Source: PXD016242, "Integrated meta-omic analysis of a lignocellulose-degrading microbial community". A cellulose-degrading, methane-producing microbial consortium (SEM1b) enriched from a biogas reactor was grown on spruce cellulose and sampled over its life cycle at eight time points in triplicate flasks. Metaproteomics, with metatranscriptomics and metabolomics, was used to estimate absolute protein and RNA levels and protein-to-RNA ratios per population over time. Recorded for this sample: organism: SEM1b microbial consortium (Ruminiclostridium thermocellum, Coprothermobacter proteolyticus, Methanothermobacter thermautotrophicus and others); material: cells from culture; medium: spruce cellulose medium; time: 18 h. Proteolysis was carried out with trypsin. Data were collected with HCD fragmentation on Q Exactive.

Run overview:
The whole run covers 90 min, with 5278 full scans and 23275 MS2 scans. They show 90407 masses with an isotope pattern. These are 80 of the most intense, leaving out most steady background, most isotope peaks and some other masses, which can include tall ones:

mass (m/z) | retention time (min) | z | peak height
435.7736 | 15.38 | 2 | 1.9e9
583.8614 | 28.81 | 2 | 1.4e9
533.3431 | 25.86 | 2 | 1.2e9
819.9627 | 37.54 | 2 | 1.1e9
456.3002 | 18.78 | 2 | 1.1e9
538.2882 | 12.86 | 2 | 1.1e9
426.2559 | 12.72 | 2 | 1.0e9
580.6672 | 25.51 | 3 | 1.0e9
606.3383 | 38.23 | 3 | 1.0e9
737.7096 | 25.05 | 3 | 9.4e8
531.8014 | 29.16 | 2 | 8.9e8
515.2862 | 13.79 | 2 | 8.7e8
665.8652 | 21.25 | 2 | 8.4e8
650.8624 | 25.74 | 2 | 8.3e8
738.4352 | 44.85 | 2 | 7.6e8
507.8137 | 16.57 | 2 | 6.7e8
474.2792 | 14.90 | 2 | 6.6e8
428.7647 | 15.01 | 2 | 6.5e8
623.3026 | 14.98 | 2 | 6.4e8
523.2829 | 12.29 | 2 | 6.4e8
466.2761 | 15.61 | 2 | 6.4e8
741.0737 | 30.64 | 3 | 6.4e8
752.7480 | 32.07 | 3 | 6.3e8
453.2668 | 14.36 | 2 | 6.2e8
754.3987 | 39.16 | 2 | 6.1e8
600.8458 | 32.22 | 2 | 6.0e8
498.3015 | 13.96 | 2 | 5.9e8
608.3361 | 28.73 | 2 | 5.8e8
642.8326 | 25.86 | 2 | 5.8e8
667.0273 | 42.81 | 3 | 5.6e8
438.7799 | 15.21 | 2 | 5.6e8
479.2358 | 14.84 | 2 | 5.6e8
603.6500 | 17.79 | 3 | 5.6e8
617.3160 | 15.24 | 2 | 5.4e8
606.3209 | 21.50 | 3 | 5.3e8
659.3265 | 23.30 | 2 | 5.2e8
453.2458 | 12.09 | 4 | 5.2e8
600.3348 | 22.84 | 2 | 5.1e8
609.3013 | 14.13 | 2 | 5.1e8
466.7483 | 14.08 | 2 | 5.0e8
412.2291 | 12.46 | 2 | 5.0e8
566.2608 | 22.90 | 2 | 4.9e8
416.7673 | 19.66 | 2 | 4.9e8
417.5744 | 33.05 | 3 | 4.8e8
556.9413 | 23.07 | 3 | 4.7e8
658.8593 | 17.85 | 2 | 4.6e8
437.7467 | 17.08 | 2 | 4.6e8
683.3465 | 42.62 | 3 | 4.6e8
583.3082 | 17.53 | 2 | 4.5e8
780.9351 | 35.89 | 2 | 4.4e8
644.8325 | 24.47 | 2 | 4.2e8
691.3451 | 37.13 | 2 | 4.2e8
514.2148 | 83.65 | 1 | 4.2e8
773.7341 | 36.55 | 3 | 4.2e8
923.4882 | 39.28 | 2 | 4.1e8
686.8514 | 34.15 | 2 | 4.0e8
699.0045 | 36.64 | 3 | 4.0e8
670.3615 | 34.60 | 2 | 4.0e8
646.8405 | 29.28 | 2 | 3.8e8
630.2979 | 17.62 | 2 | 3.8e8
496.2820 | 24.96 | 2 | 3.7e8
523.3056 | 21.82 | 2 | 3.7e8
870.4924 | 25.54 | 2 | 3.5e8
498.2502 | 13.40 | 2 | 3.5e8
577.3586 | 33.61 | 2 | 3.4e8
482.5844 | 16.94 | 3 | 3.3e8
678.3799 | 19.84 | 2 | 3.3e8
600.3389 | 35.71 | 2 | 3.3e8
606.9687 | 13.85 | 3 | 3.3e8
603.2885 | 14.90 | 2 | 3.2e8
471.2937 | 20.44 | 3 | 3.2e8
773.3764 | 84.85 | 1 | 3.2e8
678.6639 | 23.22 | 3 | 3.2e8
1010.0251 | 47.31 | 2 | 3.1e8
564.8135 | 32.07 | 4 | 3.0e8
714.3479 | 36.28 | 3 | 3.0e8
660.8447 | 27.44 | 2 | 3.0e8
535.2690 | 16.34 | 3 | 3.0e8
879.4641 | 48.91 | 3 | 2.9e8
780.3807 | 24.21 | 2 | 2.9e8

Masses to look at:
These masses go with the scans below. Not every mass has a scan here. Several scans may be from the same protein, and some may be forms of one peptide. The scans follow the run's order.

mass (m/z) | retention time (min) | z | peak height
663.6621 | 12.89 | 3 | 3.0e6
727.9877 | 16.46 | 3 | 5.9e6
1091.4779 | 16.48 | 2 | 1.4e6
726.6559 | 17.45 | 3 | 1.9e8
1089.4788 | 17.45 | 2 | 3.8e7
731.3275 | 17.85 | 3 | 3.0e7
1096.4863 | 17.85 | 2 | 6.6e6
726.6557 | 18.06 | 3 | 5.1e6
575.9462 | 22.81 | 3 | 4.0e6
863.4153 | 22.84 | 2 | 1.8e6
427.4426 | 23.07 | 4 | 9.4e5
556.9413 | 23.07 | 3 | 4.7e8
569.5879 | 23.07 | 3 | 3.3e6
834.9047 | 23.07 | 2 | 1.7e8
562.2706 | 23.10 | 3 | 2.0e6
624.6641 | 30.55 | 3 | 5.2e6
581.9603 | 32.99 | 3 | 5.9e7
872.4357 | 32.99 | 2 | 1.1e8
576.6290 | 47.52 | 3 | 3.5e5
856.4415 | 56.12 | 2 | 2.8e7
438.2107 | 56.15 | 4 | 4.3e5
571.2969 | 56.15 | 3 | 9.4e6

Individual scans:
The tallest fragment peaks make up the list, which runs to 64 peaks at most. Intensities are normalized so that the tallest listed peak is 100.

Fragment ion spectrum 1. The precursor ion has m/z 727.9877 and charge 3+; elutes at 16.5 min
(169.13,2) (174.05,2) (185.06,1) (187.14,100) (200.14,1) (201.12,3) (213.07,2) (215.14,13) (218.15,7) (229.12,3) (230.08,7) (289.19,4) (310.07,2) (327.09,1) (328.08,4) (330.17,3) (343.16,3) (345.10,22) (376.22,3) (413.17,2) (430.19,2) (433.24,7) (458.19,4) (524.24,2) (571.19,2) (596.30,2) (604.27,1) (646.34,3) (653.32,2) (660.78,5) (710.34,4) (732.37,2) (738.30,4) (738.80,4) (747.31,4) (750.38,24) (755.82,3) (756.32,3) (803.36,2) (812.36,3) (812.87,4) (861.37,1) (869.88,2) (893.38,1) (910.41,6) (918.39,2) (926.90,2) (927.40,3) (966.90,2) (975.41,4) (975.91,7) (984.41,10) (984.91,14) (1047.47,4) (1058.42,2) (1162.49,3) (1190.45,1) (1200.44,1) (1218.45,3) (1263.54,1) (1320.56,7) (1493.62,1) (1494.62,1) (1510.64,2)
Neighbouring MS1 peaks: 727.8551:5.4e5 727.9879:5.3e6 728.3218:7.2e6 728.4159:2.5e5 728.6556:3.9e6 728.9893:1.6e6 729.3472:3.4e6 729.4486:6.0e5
Fragment annotation: y2+ (218.15), y3+ (289.19), y4+ (376.22), y5+ (433.24), y6+ (596.30), y7+ (653.32), y8+ (750.38), y9+ (910.41), y10+ (1047.47), y10++ (524.24), y11+ (1162.49), y12+ (1263.54), y13+ (1320.56), y13++ (660.78), y14+ (1510.64), y14++ (755.82), y15++ (812.36), y16++ (869.88), y17++ (926.90), y18++ (984.41), b2+ (215.14), b3+ (330.17), y2-H2O+ (200.14), y2-NH3+ (201.12), y8-H2O+ (732.37), y9-NH3+ (893.38), y14-NH3+ (1493.62), y14-NH3++ (747.31), y15-H2O++ (803.36), y17-NH3++ (918.39), y18-H2O++ (975.41), y18-NH3++ (975.91), a2+ (187.14), internal ID (229.12), internal DN (230.08), internal IDN (343.16), internal DND (345.10), internal IDND (458.19), y14++ isotope (756.32), y15++ isotope (812.87), y17++ isotope (927.40), y18++ isotope (984.91), y14-NH3+ isotope (1494.62)
Match: TIDNDLW(kyn)GTDHC(cam)PGYGSAAK (90%)
Protein: Pyrophosphate--fructose 6-phosphate 1-phosphotransferase (pfp, A3DCA6, Acetivibrio thermocellus)

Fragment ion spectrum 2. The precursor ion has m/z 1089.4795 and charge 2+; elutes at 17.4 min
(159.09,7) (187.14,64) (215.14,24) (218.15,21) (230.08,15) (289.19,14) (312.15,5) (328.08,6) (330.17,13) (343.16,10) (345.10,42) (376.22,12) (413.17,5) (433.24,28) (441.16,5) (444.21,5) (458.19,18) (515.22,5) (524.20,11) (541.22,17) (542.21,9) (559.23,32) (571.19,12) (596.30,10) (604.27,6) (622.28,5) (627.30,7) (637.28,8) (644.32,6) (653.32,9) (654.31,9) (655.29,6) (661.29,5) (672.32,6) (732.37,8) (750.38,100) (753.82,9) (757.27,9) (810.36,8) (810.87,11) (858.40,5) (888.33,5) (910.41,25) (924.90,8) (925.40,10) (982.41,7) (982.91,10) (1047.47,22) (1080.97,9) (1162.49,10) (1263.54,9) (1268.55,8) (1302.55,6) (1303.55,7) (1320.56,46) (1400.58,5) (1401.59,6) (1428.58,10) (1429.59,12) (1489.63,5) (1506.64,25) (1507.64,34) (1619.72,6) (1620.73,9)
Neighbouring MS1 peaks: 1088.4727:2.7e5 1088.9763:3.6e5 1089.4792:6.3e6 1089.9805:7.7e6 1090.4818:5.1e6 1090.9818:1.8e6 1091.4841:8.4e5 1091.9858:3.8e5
Against scan 1, this peptide measures about 4.00 Da lighter. Recurring here: that scan's y6+, y7+, y8+, y9+, y10+, y11+, y12+ and y13+. Shifted by that mass, divided by the ion's charge: that scan's y14+ to 1506.64, y14++ to 753.82, y15++ to 810.36, y17++ to 924.90, y18++ to 982.41.
Fragment annotation: y2+ (218.15), y3+ (289.19), y4+ (376.22), y5+ (433.24), y6+ (596.30), y7+ (653.32), y8+ (750.38), y9+ (910.41), y10+ (1047.47), y11+ (1162.49), y12+ (1263.54), y13+ (1320.56), y14+ (1506.64), y14++ (753.82), y15+ (1619.72), y15++ (810.36), y17++ (924.90), y18++ (982.41), b2+ (215.14), b3+ (330.17), b4+ (444.21), b5+ (559.23), b6+ (672.32), b7+ (858.40), b11+ (1268.55), b12+ (1428.58), y8-H2O+ (732.37), y13-H2O+ (1302.55), b3-H2O+ (312.15), b5-H2O+ (541.22), b5-NH3+ (542.21), b6-H2O+ (654.31), b6-NH3+ (655.29), a2+ (187.14), a6+ (644.32), a12+ (1400.58), prec-NH3++ (1080.97), internal DN (230.08), internal IDN (343.16), internal DND (345.10), internal IDND (458.19), Imm-W (159.09), y15++ isotope (810.87), y17++ isotope (925.40), y18++ isotope (982.91), y13-H2O+ isotope (1303.55), a12+ isotope (1401.59), b12+ isotope (1429.59), y14+ isotope (1507.64), y15+ isotope (1620.73)
Match: TIDNDLWGTDHC(cam)PGYGSAAK (99%)
Protein: Pyrophosphate--fructose 6-phosphate 1-phosphotransferase (pfp, A3DCA6, Acetivibrio thermocellus)

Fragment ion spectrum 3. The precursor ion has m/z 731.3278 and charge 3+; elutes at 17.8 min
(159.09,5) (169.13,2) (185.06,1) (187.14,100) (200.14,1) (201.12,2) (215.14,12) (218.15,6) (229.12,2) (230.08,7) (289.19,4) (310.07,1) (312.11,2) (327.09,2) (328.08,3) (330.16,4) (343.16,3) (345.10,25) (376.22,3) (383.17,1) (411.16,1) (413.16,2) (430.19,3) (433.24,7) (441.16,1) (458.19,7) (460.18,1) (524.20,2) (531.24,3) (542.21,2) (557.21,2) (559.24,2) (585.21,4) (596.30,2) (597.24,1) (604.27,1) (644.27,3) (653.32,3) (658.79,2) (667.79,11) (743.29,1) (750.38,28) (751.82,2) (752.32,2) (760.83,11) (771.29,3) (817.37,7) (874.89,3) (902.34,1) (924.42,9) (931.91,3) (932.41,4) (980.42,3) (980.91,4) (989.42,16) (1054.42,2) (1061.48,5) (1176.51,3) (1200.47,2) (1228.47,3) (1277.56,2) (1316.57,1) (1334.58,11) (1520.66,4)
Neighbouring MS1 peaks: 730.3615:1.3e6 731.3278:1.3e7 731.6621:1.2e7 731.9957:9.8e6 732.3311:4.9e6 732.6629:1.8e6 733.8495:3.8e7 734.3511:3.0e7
Compared with scan 2, this peptide measures about 14.02 Da heavier. The peaks in common include that scan's b5+, y2+, y3+, y4+, y5+, y6+, y7+ and y8+. Shifted by that mass: that scan's y9+ to 924.42, y10+ to 1061.48, y11+ to 1176.51, y12+ to 1277.56, y13+ to 1334.58.
Fragment annotation: y2+ (218.15), y3+ (289.19), y4+ (376.22), y5+ (433.24), y6+ (596.30), y7+ (653.32), y8+ (750.38), y9+ (924.42), y10+ (1061.48), y10++ (531.24), y11+ (1176.51), y12+ (1277.56), y13+ (1334.58), y13++ (667.79), y14+ (1520.66), y14++ (760.83), y15++ (817.37), y16++ (874.89), y17++ (931.91), y18++ (989.42), b2+ (215.14), b3+ (330.16), b5+ (559.24), y2-H2O+ (200.14), y2-NH3+ (201.12), y13-H2O+ (1316.57), y13-H2O++ (658.79), y14-H2O++ (751.82), y14-NH3++ (752.32), y18-H2O++ (980.42), y18-NH3++ (980.91), b5-NH3+ (542.21), a2+ (187.14), internal ID (229.12), internal DN (230.08), internal HC(pam) (312.11), internal IDN (343.16), internal DND (345.10), internal GTDH (411.16), internal IDND (458.19), internal WGTD (460.18), Imm-W (159.09), y17++ isotope (932.41)
Match: TIDNDLWGTDHC(pam)PGYGSAAK (90%)
Protein: Pyrophosphate--fructose 6-phosphate 1-phosphotransferase (pfp, A3DCA6, Acetivibrio thermocellus)

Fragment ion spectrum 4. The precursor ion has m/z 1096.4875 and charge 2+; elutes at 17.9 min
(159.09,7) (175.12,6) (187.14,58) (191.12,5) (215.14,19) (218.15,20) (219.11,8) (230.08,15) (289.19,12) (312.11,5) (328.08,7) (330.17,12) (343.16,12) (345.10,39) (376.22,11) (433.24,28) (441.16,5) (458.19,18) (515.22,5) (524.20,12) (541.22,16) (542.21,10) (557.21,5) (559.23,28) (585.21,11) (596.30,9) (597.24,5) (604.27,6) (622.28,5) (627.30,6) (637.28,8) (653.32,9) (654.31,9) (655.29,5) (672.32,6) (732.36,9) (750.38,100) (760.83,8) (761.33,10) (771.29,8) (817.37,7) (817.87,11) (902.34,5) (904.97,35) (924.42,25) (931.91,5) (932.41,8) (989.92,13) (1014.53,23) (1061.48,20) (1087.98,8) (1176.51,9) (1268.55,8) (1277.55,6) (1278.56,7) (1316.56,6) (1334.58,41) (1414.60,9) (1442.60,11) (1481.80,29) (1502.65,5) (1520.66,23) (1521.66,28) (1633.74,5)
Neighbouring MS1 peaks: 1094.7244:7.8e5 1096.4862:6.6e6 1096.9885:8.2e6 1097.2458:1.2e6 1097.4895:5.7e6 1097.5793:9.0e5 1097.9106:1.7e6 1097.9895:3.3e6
The same neutral mass as scan 3, in a different charge state and at about the same time. The peaks in common include scan 3's y10+, y11+, y12+, y13+, y14+, y14++, y15++ and y17++.
Fragment annotation: y2+ (218.15), y3+ (289.19), y4+ (376.22), y5+ (433.24), y6+ (596.30), y7+ (653.32), y8+ (750.38), y9+ (924.42), y10+ (1061.48), y11+ (1176.51), y12+ (1277.55), y13+ (1334.58), y14+ (1520.66), y14++ (760.83), y15+ (1633.74), y15++ (817.37), y17++ (931.91), b2+ (215.14), b3+ (330.17), b5+ (559.23), b6+ (672.32), b11+ (1268.55), b12+ (1442.60), y8-H2O+ (732.36), y13-H2O+ (1316.56), y14-H2O+ (1502.65), b5-H2O+ (541.22), b5-NH3+ (542.21), b6-H2O+ (654.31), b6-NH3+ (655.29), a2+ (187.14), a12+ (1414.60), prec-NH3++ (1087.98), internal DN (230.08), internal HC(pam) (312.11), internal IDN (343.16), internal DND (345.10), internal IDND (458.19), Imm-W (159.09), y14++ isotope (761.33), y15++ isotope (817.87), y17++ isotope (932.41), y12+ isotope (1278.56), y14+ isotope (1521.66)
Match: TIDNDLWGTDHC(pam)PGYGSAAK (90%)
Protein: Pyrophosphate--fructose 6-phosphate 1-phosphotransferase (pfp, A3DCA6, Acetivibrio thermocellus)

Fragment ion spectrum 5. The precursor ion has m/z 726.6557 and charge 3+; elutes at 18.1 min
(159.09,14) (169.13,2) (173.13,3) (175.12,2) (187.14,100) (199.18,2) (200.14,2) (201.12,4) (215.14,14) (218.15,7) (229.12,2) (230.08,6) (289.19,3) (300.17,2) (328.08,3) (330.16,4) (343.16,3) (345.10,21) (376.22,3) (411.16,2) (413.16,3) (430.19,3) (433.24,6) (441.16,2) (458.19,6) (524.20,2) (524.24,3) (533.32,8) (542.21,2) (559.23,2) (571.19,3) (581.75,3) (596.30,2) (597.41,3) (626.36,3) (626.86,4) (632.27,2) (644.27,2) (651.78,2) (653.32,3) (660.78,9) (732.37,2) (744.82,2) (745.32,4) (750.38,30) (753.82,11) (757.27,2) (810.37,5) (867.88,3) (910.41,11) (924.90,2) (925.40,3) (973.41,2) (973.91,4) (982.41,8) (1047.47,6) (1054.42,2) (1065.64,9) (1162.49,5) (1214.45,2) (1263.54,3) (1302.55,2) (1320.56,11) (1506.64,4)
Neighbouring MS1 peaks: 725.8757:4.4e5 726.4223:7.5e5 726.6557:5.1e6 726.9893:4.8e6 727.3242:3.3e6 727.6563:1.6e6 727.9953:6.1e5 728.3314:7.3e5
The same neutral mass as scan 2, at another charge. Shared peaks include scan 2's y11+, y12+, y13+, y14+, y14++, y15++, y17++ and y18++.
Fragment annotation: y2+ (218.15), y3+ (289.19), y4+ (376.22), y5+ (433.24), y6+ (596.30), y7+ (653.32), y8+ (750.38), y9+ (910.41), y10+ (1047.47), y10++ (524.24), y11+ (1162.49), y11++ (581.75), y12+ (1263.54), y12++ (632.27), y13+ (1320.56), y13++ (660.78), y14+ (1506.64), y14++ (753.82), y15++ (810.37), y16++ (867.88), y17++ (924.90), y18++ (982.41), b2+ (215.14), b3+ (330.16), b5+ (559.23), y2-H2O+ (200.14), y2-NH3+ (201.12), y8-H2O+ (732.37), y13-H2O+ (1302.55), y13-H2O++ (651.78), y14-H2O++ (744.82), y14-NH3++ (745.32), y18-H2O++ (973.41), y18-NH3++ (973.91), b5-NH3+ (542.21), a2+ (187.14), internal ID (229.12), internal DN (230.08), internal LW (300.17), internal IDN (343.16), internal DND (345.10), internal GTDH (411.16), internal IDND (458.19), Imm-W (159.09), y17++ isotope (925.40)
Match: TIDNDLWGTDHC(cam)PGYGSAAK (99%)
Protein: Pyrophosphate--fructose 6-phosphate 1-phosphotransferase (pfp, A3DCA6, Acetivibrio thermocellus)

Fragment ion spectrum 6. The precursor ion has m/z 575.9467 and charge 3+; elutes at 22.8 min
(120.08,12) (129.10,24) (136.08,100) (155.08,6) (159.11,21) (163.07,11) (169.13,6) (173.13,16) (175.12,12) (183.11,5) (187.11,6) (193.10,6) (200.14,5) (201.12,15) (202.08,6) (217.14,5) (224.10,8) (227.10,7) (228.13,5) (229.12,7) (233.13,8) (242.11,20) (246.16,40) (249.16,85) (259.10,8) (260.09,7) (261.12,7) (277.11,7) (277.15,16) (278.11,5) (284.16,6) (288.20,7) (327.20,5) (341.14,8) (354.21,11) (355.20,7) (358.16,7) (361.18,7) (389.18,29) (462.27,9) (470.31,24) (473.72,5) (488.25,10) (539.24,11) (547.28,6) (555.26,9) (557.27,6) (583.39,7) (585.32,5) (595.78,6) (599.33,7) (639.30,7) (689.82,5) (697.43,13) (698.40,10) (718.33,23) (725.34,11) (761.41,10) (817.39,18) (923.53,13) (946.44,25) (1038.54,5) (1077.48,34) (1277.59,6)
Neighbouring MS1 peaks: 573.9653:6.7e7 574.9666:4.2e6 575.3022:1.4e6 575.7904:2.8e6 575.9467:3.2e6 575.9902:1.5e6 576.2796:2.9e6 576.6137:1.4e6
Fragment annotation: y1+ (175.12), y2+ (246.16), y3+ (361.18), y4+ (555.26), y5+ (718.33), y6+ (817.39), y7+ (946.44), y7++ (473.72), y8+ (1077.48), y8++ (539.24), y9++ (595.78), y10+ (1277.59), y10++ (639.30), y11++ (689.82), y12++ (725.34), b2+ (277.15), a2+ (249.16), internal SI-CO (173.13), internal SI-H2O (183.11), internal SI (201.12), internal EV (229.12), Imm-Y (136.08)
Match: YIATSIMEVYH(cam)DAR (90%)
Protein: Pyrophosphate--fructose 6-phosphate 1-phosphotransferase (pfp, A3DCA6, Acetivibrio thermocellus)

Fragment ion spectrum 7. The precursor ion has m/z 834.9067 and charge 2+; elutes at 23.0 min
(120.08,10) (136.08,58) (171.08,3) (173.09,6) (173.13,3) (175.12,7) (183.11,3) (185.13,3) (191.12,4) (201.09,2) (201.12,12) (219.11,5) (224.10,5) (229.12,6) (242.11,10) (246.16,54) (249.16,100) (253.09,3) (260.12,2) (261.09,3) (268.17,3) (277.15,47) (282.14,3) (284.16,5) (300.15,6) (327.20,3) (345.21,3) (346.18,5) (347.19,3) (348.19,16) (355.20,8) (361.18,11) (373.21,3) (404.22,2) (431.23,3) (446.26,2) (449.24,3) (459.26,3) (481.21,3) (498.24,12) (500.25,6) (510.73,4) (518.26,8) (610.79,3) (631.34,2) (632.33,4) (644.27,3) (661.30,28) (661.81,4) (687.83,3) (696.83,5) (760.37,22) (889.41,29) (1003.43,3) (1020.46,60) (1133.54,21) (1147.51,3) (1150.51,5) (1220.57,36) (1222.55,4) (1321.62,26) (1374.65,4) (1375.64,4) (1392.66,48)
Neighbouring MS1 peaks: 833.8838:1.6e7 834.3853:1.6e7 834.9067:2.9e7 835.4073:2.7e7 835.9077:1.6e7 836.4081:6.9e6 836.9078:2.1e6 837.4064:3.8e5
Against scan 6, the neutral mass is about 57.02 Da lighter. Shared peaks include scan 6's b2+, y1+, y2+ and y3+. Moved by the same mass: that scan's y4+ to 498.24, y5+ to 661.30, y6+ to 760.37, y7+ to 889.41, y8+ to 1020.46.
Fragment annotation: y1+ (175.12), y2+ (246.16), y3+ (361.18), y4+ (498.24), y5+ (661.30), y6+ (760.37), y7+ (889.41), y8+ (1020.46), y8++ (510.73), y9+ (1133.54), y10+ (1220.57), y10++ (610.79), y11+ (1321.62), y12+ (1392.66), y12++ (696.83), b2+ (277.15), b3+ (348.19), b4+ (449.24), y4-NH3+ (481.21), y5-NH3+ (644.27), y8-NH3+ (1003.43), y12-H2O+ (1374.65), y12-NH3+ (1375.64), y12-H2O++ (687.83), b4-H2O+ (431.23), b5-H2O+ (518.26), b6-H2O+ (631.34), a2+ (249.16), internal AT (173.09), internal SI-CO (173.13), internal SI-H2O (183.11), internal IA (185.13), internal SI (201.12), internal EV (229.12), internal ATS-H2O (242.11), internal HD (253.09), internal ATS (260.12), internal ME (261.09), internal IATS (373.21), Imm-Y (136.08)
Match: YIATSIMEVYHDAR (99%)
Protein: Pyrophosphate--fructose 6-phosphate 1-phosphotransferase (pfp, A3DCA6, Acetivibrio thermocellus)

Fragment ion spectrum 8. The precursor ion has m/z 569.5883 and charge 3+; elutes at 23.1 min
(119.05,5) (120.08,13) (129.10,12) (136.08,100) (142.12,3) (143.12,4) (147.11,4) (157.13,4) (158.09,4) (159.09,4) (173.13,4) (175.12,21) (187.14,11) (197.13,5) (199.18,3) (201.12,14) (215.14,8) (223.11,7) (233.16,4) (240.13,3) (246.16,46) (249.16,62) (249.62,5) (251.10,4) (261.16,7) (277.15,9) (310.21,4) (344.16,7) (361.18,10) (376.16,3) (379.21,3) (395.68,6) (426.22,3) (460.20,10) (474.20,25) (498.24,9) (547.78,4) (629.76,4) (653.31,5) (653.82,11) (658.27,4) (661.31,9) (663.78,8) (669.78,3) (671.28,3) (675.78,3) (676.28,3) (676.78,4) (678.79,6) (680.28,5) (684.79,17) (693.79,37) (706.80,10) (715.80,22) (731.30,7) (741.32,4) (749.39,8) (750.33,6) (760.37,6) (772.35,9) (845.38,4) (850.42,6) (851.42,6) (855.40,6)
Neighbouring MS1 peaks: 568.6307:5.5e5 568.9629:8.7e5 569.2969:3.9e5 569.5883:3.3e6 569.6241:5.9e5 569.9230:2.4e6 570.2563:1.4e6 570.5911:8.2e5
Relative to scan 6, the neutral mass is about 19.08 Da lighter. The peaks in common include scan 6's b2+, y1+, y2+ and y3+. Shifted by that mass, divided by the ion's charge: scan 6's y10++ to 629.76, y11++ to 680.28, y12++ to 715.80.
Fragment annotation: y1+ (175.12), y2+ (246.16), y3+ (361.18), y4+ (498.24), y4++ (249.62), y5+ (661.31), y6+ (760.37), y10++ (629.76), y11++ (680.28), y12++ (715.80), y13++ (772.35), b2+ (277.15), b12++ (731.30), y1-NH3+ (158.09), y3-NH3+ (344.16), y11-H2O++ (671.28), y12-H2O++ (706.80), a2+ (249.16), internal SI-CO (173.13), internal SI (201.12), Imm-Y (136.08)
Match: YIATSIMEVYHDAR and a calcium ion in place of two protons (+37.947 Da), position not fixed by the fragments (90%)
Protein: Pyrophosphate--fructose 6-phosphate 1-phosphotransferase (pfp, A3DCA6, Acetivibrio thermocellus)

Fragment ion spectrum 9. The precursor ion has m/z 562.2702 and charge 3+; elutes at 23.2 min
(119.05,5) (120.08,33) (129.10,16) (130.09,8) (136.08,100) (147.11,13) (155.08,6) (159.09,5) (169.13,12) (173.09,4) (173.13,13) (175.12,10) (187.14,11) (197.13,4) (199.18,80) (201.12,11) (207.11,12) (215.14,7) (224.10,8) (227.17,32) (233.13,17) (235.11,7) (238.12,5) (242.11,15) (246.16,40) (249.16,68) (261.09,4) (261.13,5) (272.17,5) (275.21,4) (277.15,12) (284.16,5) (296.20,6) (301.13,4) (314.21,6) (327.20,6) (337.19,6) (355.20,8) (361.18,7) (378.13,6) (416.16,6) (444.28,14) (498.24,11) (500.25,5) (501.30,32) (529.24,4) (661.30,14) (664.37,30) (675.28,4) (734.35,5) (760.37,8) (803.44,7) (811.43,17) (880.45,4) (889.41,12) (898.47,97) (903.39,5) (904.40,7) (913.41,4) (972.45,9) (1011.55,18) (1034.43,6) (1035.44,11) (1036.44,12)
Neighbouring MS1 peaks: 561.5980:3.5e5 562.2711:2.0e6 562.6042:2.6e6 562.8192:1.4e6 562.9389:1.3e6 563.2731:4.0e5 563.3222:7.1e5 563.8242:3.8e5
Compared with scan 7, the neutral mass is about 15.99 Da heavier. Shared peaks include scan 7's b2+, y1+, y2+, y3+, y4+, y5+, y6+ and y7+. Moved by the same mass: scan 7's y8+ to 1036.44.
Fragment annotation: y1+ (175.12), y2+ (246.16), y3+ (361.18), y4+ (498.24), y5+ (661.30), y6+ (760.37), y7+ (889.41), y8+ (1036.44), b2+ (277.15), y8-CH4SO+ (972.45), a2+ (249.16), internal YHD (416.16), internal EVYH (529.24), Imm-Y (136.08)
Match: YIATSIM(ox)EVYHDAR (99%)
Protein: Pyrophosphate--fructose 6-phosphate 1-phosphotransferase (pfp, A3DCA6, Acetivibrio thermocellus)

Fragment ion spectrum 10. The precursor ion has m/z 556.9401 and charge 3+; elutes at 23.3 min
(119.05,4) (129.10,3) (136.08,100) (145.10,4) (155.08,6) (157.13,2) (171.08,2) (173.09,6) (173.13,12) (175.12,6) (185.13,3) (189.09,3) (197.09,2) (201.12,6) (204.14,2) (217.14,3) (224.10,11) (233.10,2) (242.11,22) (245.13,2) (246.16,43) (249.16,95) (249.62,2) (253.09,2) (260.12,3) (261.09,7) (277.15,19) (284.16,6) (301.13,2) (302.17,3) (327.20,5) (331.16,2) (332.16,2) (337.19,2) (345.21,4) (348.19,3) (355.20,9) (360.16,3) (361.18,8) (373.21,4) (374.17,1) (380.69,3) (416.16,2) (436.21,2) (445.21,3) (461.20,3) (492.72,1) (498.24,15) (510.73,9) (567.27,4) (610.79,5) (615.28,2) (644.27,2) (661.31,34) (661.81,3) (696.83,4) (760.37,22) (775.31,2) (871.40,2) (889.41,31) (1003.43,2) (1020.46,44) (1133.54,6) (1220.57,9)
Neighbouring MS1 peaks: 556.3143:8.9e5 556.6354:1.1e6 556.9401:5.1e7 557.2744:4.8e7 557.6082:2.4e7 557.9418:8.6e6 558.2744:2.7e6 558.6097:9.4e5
Same neutral mass as scan 7, at another charge and at about the same time. Shared peaks include scan 7's y6+, y7+, y8+, y8++, y9+, y10+, y10++ and y12++.
Fragment annotation: y1+ (175.12), y2+ (246.16), y3+ (361.18), y4+ (498.24), y4++ (249.62), y5+ (661.31), y5++ (331.16), y6+ (760.37), y6++ (380.69), y7+ (889.41), y7++ (445.21), y8+ (1020.46), y8++ (510.73), y9+ (1133.54), y9++ (567.27), y10+ (1220.57), y10++ (610.79), y12++ (696.83), b2+ (277.15), b3+ (348.19), y5-NH3+ (644.27), y7-H2O+ (871.40), y7-H2O++ (436.21), y8-NH3+ (1003.43), a2+ (249.16), internal AT-CO (145.10), internal AT-H2O (155.08), internal IA-CO (157.13), internal TS-H2O (171.08), internal AT (173.09), internal SI-CO (173.13), internal IA (185.13), internal TS (189.09), internal SI (201.12), internal IM-CO (217.14), internal ME-CO (233.10), internal ATS-H2O (242.11), internal IM (245.13), internal HD (253.09), internal ATS (260.12), internal ME (261.09), internal TSI-H2O (284.16), internal YH (301.13), internal TSI (302.17), internal SIM (332.16), internal MEV (360.16), internal IATS (373.21), internal IME (374.17), internal YHD (416.16), internal SIME (461.20), Imm-Y (136.08)
Match: YIATSIMEVYHDAR (99%)
Protein: Pyrophosphate--fructose 6-phosphate 1-phosphotransferase (pfp, A3DCA6, Acetivibrio thermocellus)

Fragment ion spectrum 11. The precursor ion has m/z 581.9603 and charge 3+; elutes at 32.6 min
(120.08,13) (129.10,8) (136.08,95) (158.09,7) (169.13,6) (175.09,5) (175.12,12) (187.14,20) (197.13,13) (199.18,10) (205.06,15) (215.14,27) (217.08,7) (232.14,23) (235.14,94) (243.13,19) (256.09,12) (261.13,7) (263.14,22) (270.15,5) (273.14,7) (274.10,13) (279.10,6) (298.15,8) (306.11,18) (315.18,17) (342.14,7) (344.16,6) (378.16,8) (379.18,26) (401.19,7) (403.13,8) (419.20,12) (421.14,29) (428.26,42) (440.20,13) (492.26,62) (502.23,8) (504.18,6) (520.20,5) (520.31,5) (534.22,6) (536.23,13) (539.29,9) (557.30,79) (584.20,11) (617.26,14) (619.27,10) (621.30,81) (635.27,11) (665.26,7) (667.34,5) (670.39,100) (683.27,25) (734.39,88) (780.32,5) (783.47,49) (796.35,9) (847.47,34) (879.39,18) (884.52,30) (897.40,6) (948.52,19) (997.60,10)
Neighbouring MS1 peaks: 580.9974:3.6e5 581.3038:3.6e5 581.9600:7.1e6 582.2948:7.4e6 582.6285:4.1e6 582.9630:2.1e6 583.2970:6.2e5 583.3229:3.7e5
Fragment annotation: y1+ (175.12), y2+ (232.14), y3+ (379.18), y4+ (492.26), y5+ (621.30), y6+ (734.39), y7+ (847.47), y8+ (948.52), b2+ (263.14), b3+ (378.16), b5+ (536.23), b6+ (683.27), b7+ (796.35), b8+ (897.40), y1-NH3+ (158.09), y3-CH4SO+ (315.18), y4-CH4SO+ (428.26), y5-CH4SO+ (557.30), y6-CH4SO+ (670.39), y7-CH4SO+ (783.47), y8-CH4SO+ (884.52), y9-CH4SO+ (997.60), b6-CH4SO+ (619.27), b6-H2O+ (665.26), b8-H2O+ (879.39), a2+ (235.14), internal IT-CO (187.14), internal IT-H2O (197.13), internal GM(ox) (205.06), internal IT (215.14), internal DT (217.08), internal LE (243.13), internal DTG-H2O (256.09), internal M(ox)I (261.13), internal DTG (274.10), internal YD (279.10), internal TGM(ox) (306.11), internal TGM(ox)I (419.20), internal DTGM(ox) (421.14), Imm-Y (136.08)
Match: VYDTGM(ox)ITILEIM(ox)GR (99%)
Protein: Pyrophosphate--fructose 6-phosphate 1-phosphotransferase (pfp, A3DCA6, Acetivibrio thermocellus)

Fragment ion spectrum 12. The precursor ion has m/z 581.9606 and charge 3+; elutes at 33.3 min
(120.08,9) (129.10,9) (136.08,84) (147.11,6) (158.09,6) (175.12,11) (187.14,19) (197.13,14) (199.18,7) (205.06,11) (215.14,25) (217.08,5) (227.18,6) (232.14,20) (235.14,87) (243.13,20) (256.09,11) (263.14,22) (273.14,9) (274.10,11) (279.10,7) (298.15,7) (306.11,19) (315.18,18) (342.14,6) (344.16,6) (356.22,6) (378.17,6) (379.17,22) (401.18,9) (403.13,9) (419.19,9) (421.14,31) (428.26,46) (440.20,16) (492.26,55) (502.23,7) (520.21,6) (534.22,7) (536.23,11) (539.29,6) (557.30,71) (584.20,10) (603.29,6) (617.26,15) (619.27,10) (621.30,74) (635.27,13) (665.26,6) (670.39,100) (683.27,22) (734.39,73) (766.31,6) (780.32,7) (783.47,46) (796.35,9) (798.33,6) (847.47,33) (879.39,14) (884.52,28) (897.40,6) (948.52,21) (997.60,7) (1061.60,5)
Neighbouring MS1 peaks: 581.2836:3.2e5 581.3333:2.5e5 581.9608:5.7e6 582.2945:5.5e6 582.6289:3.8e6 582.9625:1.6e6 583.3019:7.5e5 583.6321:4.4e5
The same precursor as scan 11. Shared peaks include that scan's y1+, y2+, y3+, y4+, y5+, y6+, y7+ and y8+.
Fragment annotation: y1+ (175.12), y2+ (232.14), y3+ (379.17), y4+ (492.26), y5+ (621.30), y6+ (734.39), y7+ (847.47), y8+ (948.52), y9+ (1061.60), b2+ (263.14), b3+ (378.17), b5+ (536.23), b6+ (683.27), b7+ (796.35), b8+ (897.40), y1-NH3+ (158.09), y3-CH4SO+ (315.18), y4-CH4SO+ (428.26), y5-CH4SO+ (557.30), y5-H2O+ (603.29), y6-CH4SO+ (670.39), y7-CH4SO+ (783.47), y8-CH4SO+ (884.52), y9-CH4SO+ (997.60), b6-CH4SO+ (619.27), b6-H2O+ (665.26), b8-H2O+ (879.39), a2+ (235.14), internal IT-CO (187.14), internal IT-H2O (197.13), internal IL-CO (199.18), internal GM(ox) (205.06), internal IT (215.14), internal DT (217.08), internal IL (227.18), internal LE (243.13), internal DTG-H2O (256.09), internal DTG (274.10), internal YD (279.10), internal TGM(ox) (306.11), internal ILE (356.22), internal TGM(ox)I (419.19), internal DTGM(ox) (421.14), Imm-Y (136.08)
Match: VYDTGM(ox)ITILEIM(ox)GR (99%)
Protein: Pyrophosphate--fructose 6-phosphate 1-phosphotransferase (pfp, A3DCA6, Acetivibrio thermocellus)

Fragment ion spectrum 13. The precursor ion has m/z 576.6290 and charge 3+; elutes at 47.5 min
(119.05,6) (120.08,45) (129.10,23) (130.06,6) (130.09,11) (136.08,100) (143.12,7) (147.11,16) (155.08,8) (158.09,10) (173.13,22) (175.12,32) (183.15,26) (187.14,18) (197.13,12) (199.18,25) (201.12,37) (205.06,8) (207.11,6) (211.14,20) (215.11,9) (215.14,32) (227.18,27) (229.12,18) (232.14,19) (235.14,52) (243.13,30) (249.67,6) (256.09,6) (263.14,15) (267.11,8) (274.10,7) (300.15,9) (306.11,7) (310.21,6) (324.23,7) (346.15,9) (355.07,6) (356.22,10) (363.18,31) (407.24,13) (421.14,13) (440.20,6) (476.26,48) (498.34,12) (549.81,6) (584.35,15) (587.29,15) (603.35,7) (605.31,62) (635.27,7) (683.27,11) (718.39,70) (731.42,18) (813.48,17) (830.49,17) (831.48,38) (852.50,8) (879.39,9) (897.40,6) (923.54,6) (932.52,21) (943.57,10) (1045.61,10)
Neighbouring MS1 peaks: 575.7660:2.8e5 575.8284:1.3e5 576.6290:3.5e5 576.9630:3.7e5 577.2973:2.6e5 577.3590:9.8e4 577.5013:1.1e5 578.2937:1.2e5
Compared with scan 11, this peptide measures about 15.99 Da lighter. The peaks in common include scan 11's b2+, b6+, b8+, y1+ and y2+. Shifted by that mass: that scan's y3+ to 363.18, y4+ to 476.26, y5+ to 605.31, y6+ to 718.39, y7+ to 831.48.
Fragment annotation: y1+ (175.12), y2+ (232.14), y3+ (363.18), y4+ (476.26), y5+ (605.31), y6+ (718.39), y7+ (831.48), y8+ (932.52), y9+ (1045.61), b2+ (263.14), b6+ (683.27), b8+ (897.40), y1-NH3+ (158.09), y2-NH3+ (215.11), y3-NH3+ (346.15), y5-H2O+ (587.29), b8-H2O+ (879.39), a2+ (235.14), internal IT-CO (187.14), internal IT-H2O (197.13), internal IL-CO (199.18), internal GM(ox) (205.06), internal IT (215.14), internal IL (227.18), internal LE (243.13), internal DTG-H2O (256.09), internal DTG (274.10), internal TGM(ox) (306.11), internal ILE (356.22), internal DTGM(ox) (421.14), Imm-Y (136.08)
Match: VYDTGM(ox)ITILEIMGR (99%)
Protein: Pyrophosphate--fructose 6-phosphate 1-phosphotransferase (pfp, A3DCA6, Acetivibrio thermocellus)

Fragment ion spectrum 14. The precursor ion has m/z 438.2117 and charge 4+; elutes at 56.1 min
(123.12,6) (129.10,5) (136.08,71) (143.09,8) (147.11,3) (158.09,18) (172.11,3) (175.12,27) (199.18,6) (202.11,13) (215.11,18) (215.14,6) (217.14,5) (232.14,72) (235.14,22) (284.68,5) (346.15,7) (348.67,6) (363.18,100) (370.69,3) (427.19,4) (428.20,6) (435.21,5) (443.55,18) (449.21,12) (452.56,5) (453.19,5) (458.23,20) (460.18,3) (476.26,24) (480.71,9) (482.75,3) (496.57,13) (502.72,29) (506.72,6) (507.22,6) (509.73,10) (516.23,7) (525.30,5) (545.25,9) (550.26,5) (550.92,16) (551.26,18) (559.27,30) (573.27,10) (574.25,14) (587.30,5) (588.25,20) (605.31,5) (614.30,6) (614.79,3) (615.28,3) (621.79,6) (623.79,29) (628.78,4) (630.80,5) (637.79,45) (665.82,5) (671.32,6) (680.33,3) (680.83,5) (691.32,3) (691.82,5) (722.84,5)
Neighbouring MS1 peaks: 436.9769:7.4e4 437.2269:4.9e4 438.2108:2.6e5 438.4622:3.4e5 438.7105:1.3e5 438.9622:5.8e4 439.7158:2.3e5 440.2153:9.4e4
Fragment annotation: y1+ (175.12), y2+ (232.14), y3+ (363.18), y4+ (476.26), y7++ (435.21), y1-NH3+ (158.09), y2-NH3+ (215.11), y3-NH3+ (346.15), a2+ (235.14), internal IT (215.14), Imm-Y (136.08)
Match: VYDTGMITILEIMGR with a calcium ion in place of two protons (+37.947 Da) (unlocalised) (40%)
Protein: Pyrophosphate--fructose 6-phosphate 1-phosphotransferase (pfp, A3DCA6, Acetivibrio thermocellus), if the peptide is right

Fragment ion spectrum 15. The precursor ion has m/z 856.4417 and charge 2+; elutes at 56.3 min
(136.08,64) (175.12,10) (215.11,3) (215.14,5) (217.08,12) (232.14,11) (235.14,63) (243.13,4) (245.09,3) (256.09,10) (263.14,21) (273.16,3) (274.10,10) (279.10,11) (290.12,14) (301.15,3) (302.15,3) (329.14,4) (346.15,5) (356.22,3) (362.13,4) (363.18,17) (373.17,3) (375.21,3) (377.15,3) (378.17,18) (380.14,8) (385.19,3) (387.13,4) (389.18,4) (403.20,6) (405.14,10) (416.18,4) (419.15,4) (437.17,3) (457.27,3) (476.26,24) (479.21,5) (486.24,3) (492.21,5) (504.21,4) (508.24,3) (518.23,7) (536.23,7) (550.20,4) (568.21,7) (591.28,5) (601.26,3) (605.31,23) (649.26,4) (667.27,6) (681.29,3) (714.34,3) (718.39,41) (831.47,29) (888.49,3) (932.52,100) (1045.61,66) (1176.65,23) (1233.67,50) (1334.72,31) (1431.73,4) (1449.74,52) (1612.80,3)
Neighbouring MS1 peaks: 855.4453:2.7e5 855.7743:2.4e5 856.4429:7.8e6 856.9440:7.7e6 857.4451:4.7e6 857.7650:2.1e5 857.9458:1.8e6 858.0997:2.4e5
Relative to scan 13, this peptide measures about 16.00 Da lighter. Shared peaks include scan 13's y2+, y3+, y4+, y5+, y6+, y7+, y8+ and y9+. Shifted by that mass: scan 13's b6+ to 667.27.
Fragment annotation: y1+ (175.12), y2+ (232.14), y3+ (363.18), y4+ (476.26), y5+ (605.31), y6+ (718.39), y7+ (831.47), y8+ (932.52), y9+ (1045.61), y10+ (1176.65), y11+ (1233.67), y12+ (1334.72), y13+ (1449.74), y14+ (1612.80), b2+ (263.14), b3+ (378.17), b4+ (479.21), b5+ (536.23), b6+ (667.27), y2-NH3+ (215.11), y3-NH3+ (346.15), y13-H2O+ (1431.73), b5-H2O+ (518.23), b6-H2O+ (649.26), a2+ (235.14), a5+ (508.24), internal IT (215.14), internal DT (217.08), internal LE (243.13), internal DTG-H2O (256.09), internal DTG (274.10), internal YD (279.10), internal TGM (290.12), internal GMI (302.15), internal ILE (356.22), internal YDT-H2O (362.13), internal YDT (380.14), internal TGMI (403.20), internal DTGM (405.14), internal YDTG (437.17), internal TILE (457.27), Imm-Y (136.08)
Match: VYDTGMITILEIMGR (99%)
Protein: Pyrophosphate--fructose 6-phosphate 1-phosphotransferase (pfp, A3DCA6, Acetivibrio thermocellus)

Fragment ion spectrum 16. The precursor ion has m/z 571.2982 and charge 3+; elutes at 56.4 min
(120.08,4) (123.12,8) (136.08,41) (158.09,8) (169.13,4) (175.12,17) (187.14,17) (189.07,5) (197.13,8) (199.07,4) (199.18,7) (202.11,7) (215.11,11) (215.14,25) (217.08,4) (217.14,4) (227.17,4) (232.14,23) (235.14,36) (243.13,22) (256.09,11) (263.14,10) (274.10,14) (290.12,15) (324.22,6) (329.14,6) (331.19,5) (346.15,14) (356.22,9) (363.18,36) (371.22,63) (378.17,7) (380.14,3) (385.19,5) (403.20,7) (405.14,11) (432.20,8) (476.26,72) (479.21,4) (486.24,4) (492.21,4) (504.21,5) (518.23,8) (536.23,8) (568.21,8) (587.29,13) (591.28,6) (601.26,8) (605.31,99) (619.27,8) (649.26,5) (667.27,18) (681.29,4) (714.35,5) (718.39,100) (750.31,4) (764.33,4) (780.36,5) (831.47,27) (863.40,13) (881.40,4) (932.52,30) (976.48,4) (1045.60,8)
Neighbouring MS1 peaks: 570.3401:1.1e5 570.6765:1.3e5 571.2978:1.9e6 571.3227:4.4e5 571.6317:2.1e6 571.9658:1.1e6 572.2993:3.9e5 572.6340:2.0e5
The same neutral mass as scan 15, at another charge and at about the same time. Recurring here: that scan's y2+, y3+, y4+, y5+, y6+, y7+, y8+ and y9+.
Fragment annotation: y1+ (175.12), y2+ (232.14), y3+ (363.18), y4+ (476.26), y5+ (605.31), y6+ (718.39), y7+ (831.47), y8+ (932.52), y9+ (1045.60), b2+ (263.14), b3+ (378.17), b4+ (479.21), b5+ (536.23), b6+ (667.27), b7+ (780.36), b8+ (881.40), y1-NH3+ (158.09), y2-NH3+ (215.11), y3-NH3+ (346.15), y5-H2O+ (587.29), b5-H2O+ (518.23), b6-H2O+ (649.26), b8-H2O+ (863.40), b9-H2O+ (976.48), a2+ (235.14), internal IT-CO (187.14), internal GM (189.07), internal IT-H2O (197.13), internal DT-H2O (199.07), internal IL-CO (199.18), internal IT (215.14), internal DT (217.08), internal IL (227.17), internal LE (243.13), internal DTG-H2O (256.09), internal DTG (274.10), internal TGM (290.12), internal ILE (356.22), internal YDT (380.14), internal TGMI (403.20), internal DTGM (405.14), Imm-Y (136.08)
Match: VYDTGMITILEIMGR (99%)
Protein: Pyrophosphate--fructose 6-phosphate 1-phosphotransferase (pfp, A3DCA6, Acetivibrio thermocellus)

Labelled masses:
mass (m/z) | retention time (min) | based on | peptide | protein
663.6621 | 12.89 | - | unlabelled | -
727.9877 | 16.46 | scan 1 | TIDNDLW(kyn)GTDHC(cam)PGYGSAAK | pfp
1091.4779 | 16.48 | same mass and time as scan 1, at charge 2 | TIDNDLW(kyn)GTDHC(cam)PGYGSAAK | pfp
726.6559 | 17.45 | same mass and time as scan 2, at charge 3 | TIDNDLWGTDHC(cam)PGYGSAAK | pfp
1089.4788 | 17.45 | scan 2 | TIDNDLWGTDHC(cam)PGYGSAAK | pfp
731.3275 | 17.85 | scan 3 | TIDNDLWGTDHC(pam)PGYGSAAK | pfp
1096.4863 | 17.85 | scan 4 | TIDNDLWGTDHC(pam)PGYGSAAK | pfp
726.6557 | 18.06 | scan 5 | TIDNDLWGTDHC(cam)PGYGSAAK | pfp
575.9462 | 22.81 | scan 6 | YIATSIMEVYH(cam)DAR | pfp
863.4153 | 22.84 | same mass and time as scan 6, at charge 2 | YIATSIMEVYH(cam)DAR | pfp
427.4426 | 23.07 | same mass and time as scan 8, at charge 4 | YIATSIMEVYHDAR with a calcium ion in place of two protons (+37.947 Da) (unlocalised) | pfp
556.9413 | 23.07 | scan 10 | YIATSIMEVYHDAR | pfp
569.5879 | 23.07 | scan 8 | YIATSIMEVYHDAR, carrying a calcium ion in place of two protons (+37.947 Da) at an undetermined site | pfp
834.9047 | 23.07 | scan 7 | YIATSIMEVYHDAR | pfp
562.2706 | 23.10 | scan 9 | YIATSIM(ox)EVYHDAR | pfp
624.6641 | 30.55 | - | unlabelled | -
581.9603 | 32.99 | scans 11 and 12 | VYDTGM(ox)ITILEIM(ox)GR | pfp
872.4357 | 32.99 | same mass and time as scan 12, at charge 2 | VYDTGM(ox)ITILEIM(ox)GR | pfp
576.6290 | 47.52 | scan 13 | VYDTGM(ox)ITILEIMGR | pfp
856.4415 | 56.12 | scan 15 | VYDTGMITILEIMGR | pfp
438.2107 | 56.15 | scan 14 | VYDTGMITILEIMGR + a calcium ion in place of two protons (+37.947 Da) (site open) (only a guess) | pfp, if the peptide is right
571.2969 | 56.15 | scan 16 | VYDTGMITILEIMGR | pfp

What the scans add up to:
- Scans 1, 2, 3, 4, 5, 6, 7, 8, 9, 10, 11, 12, 13, 15 and 16: 3 peptides of Pyrophosphate--fructose 6-phosphate 1-phosphotransferase (pfp, A3DCA6, Acetivibrio thermocellus). These scans cover residues 143-191 of its 415 residues. Scan 14 may belong here too.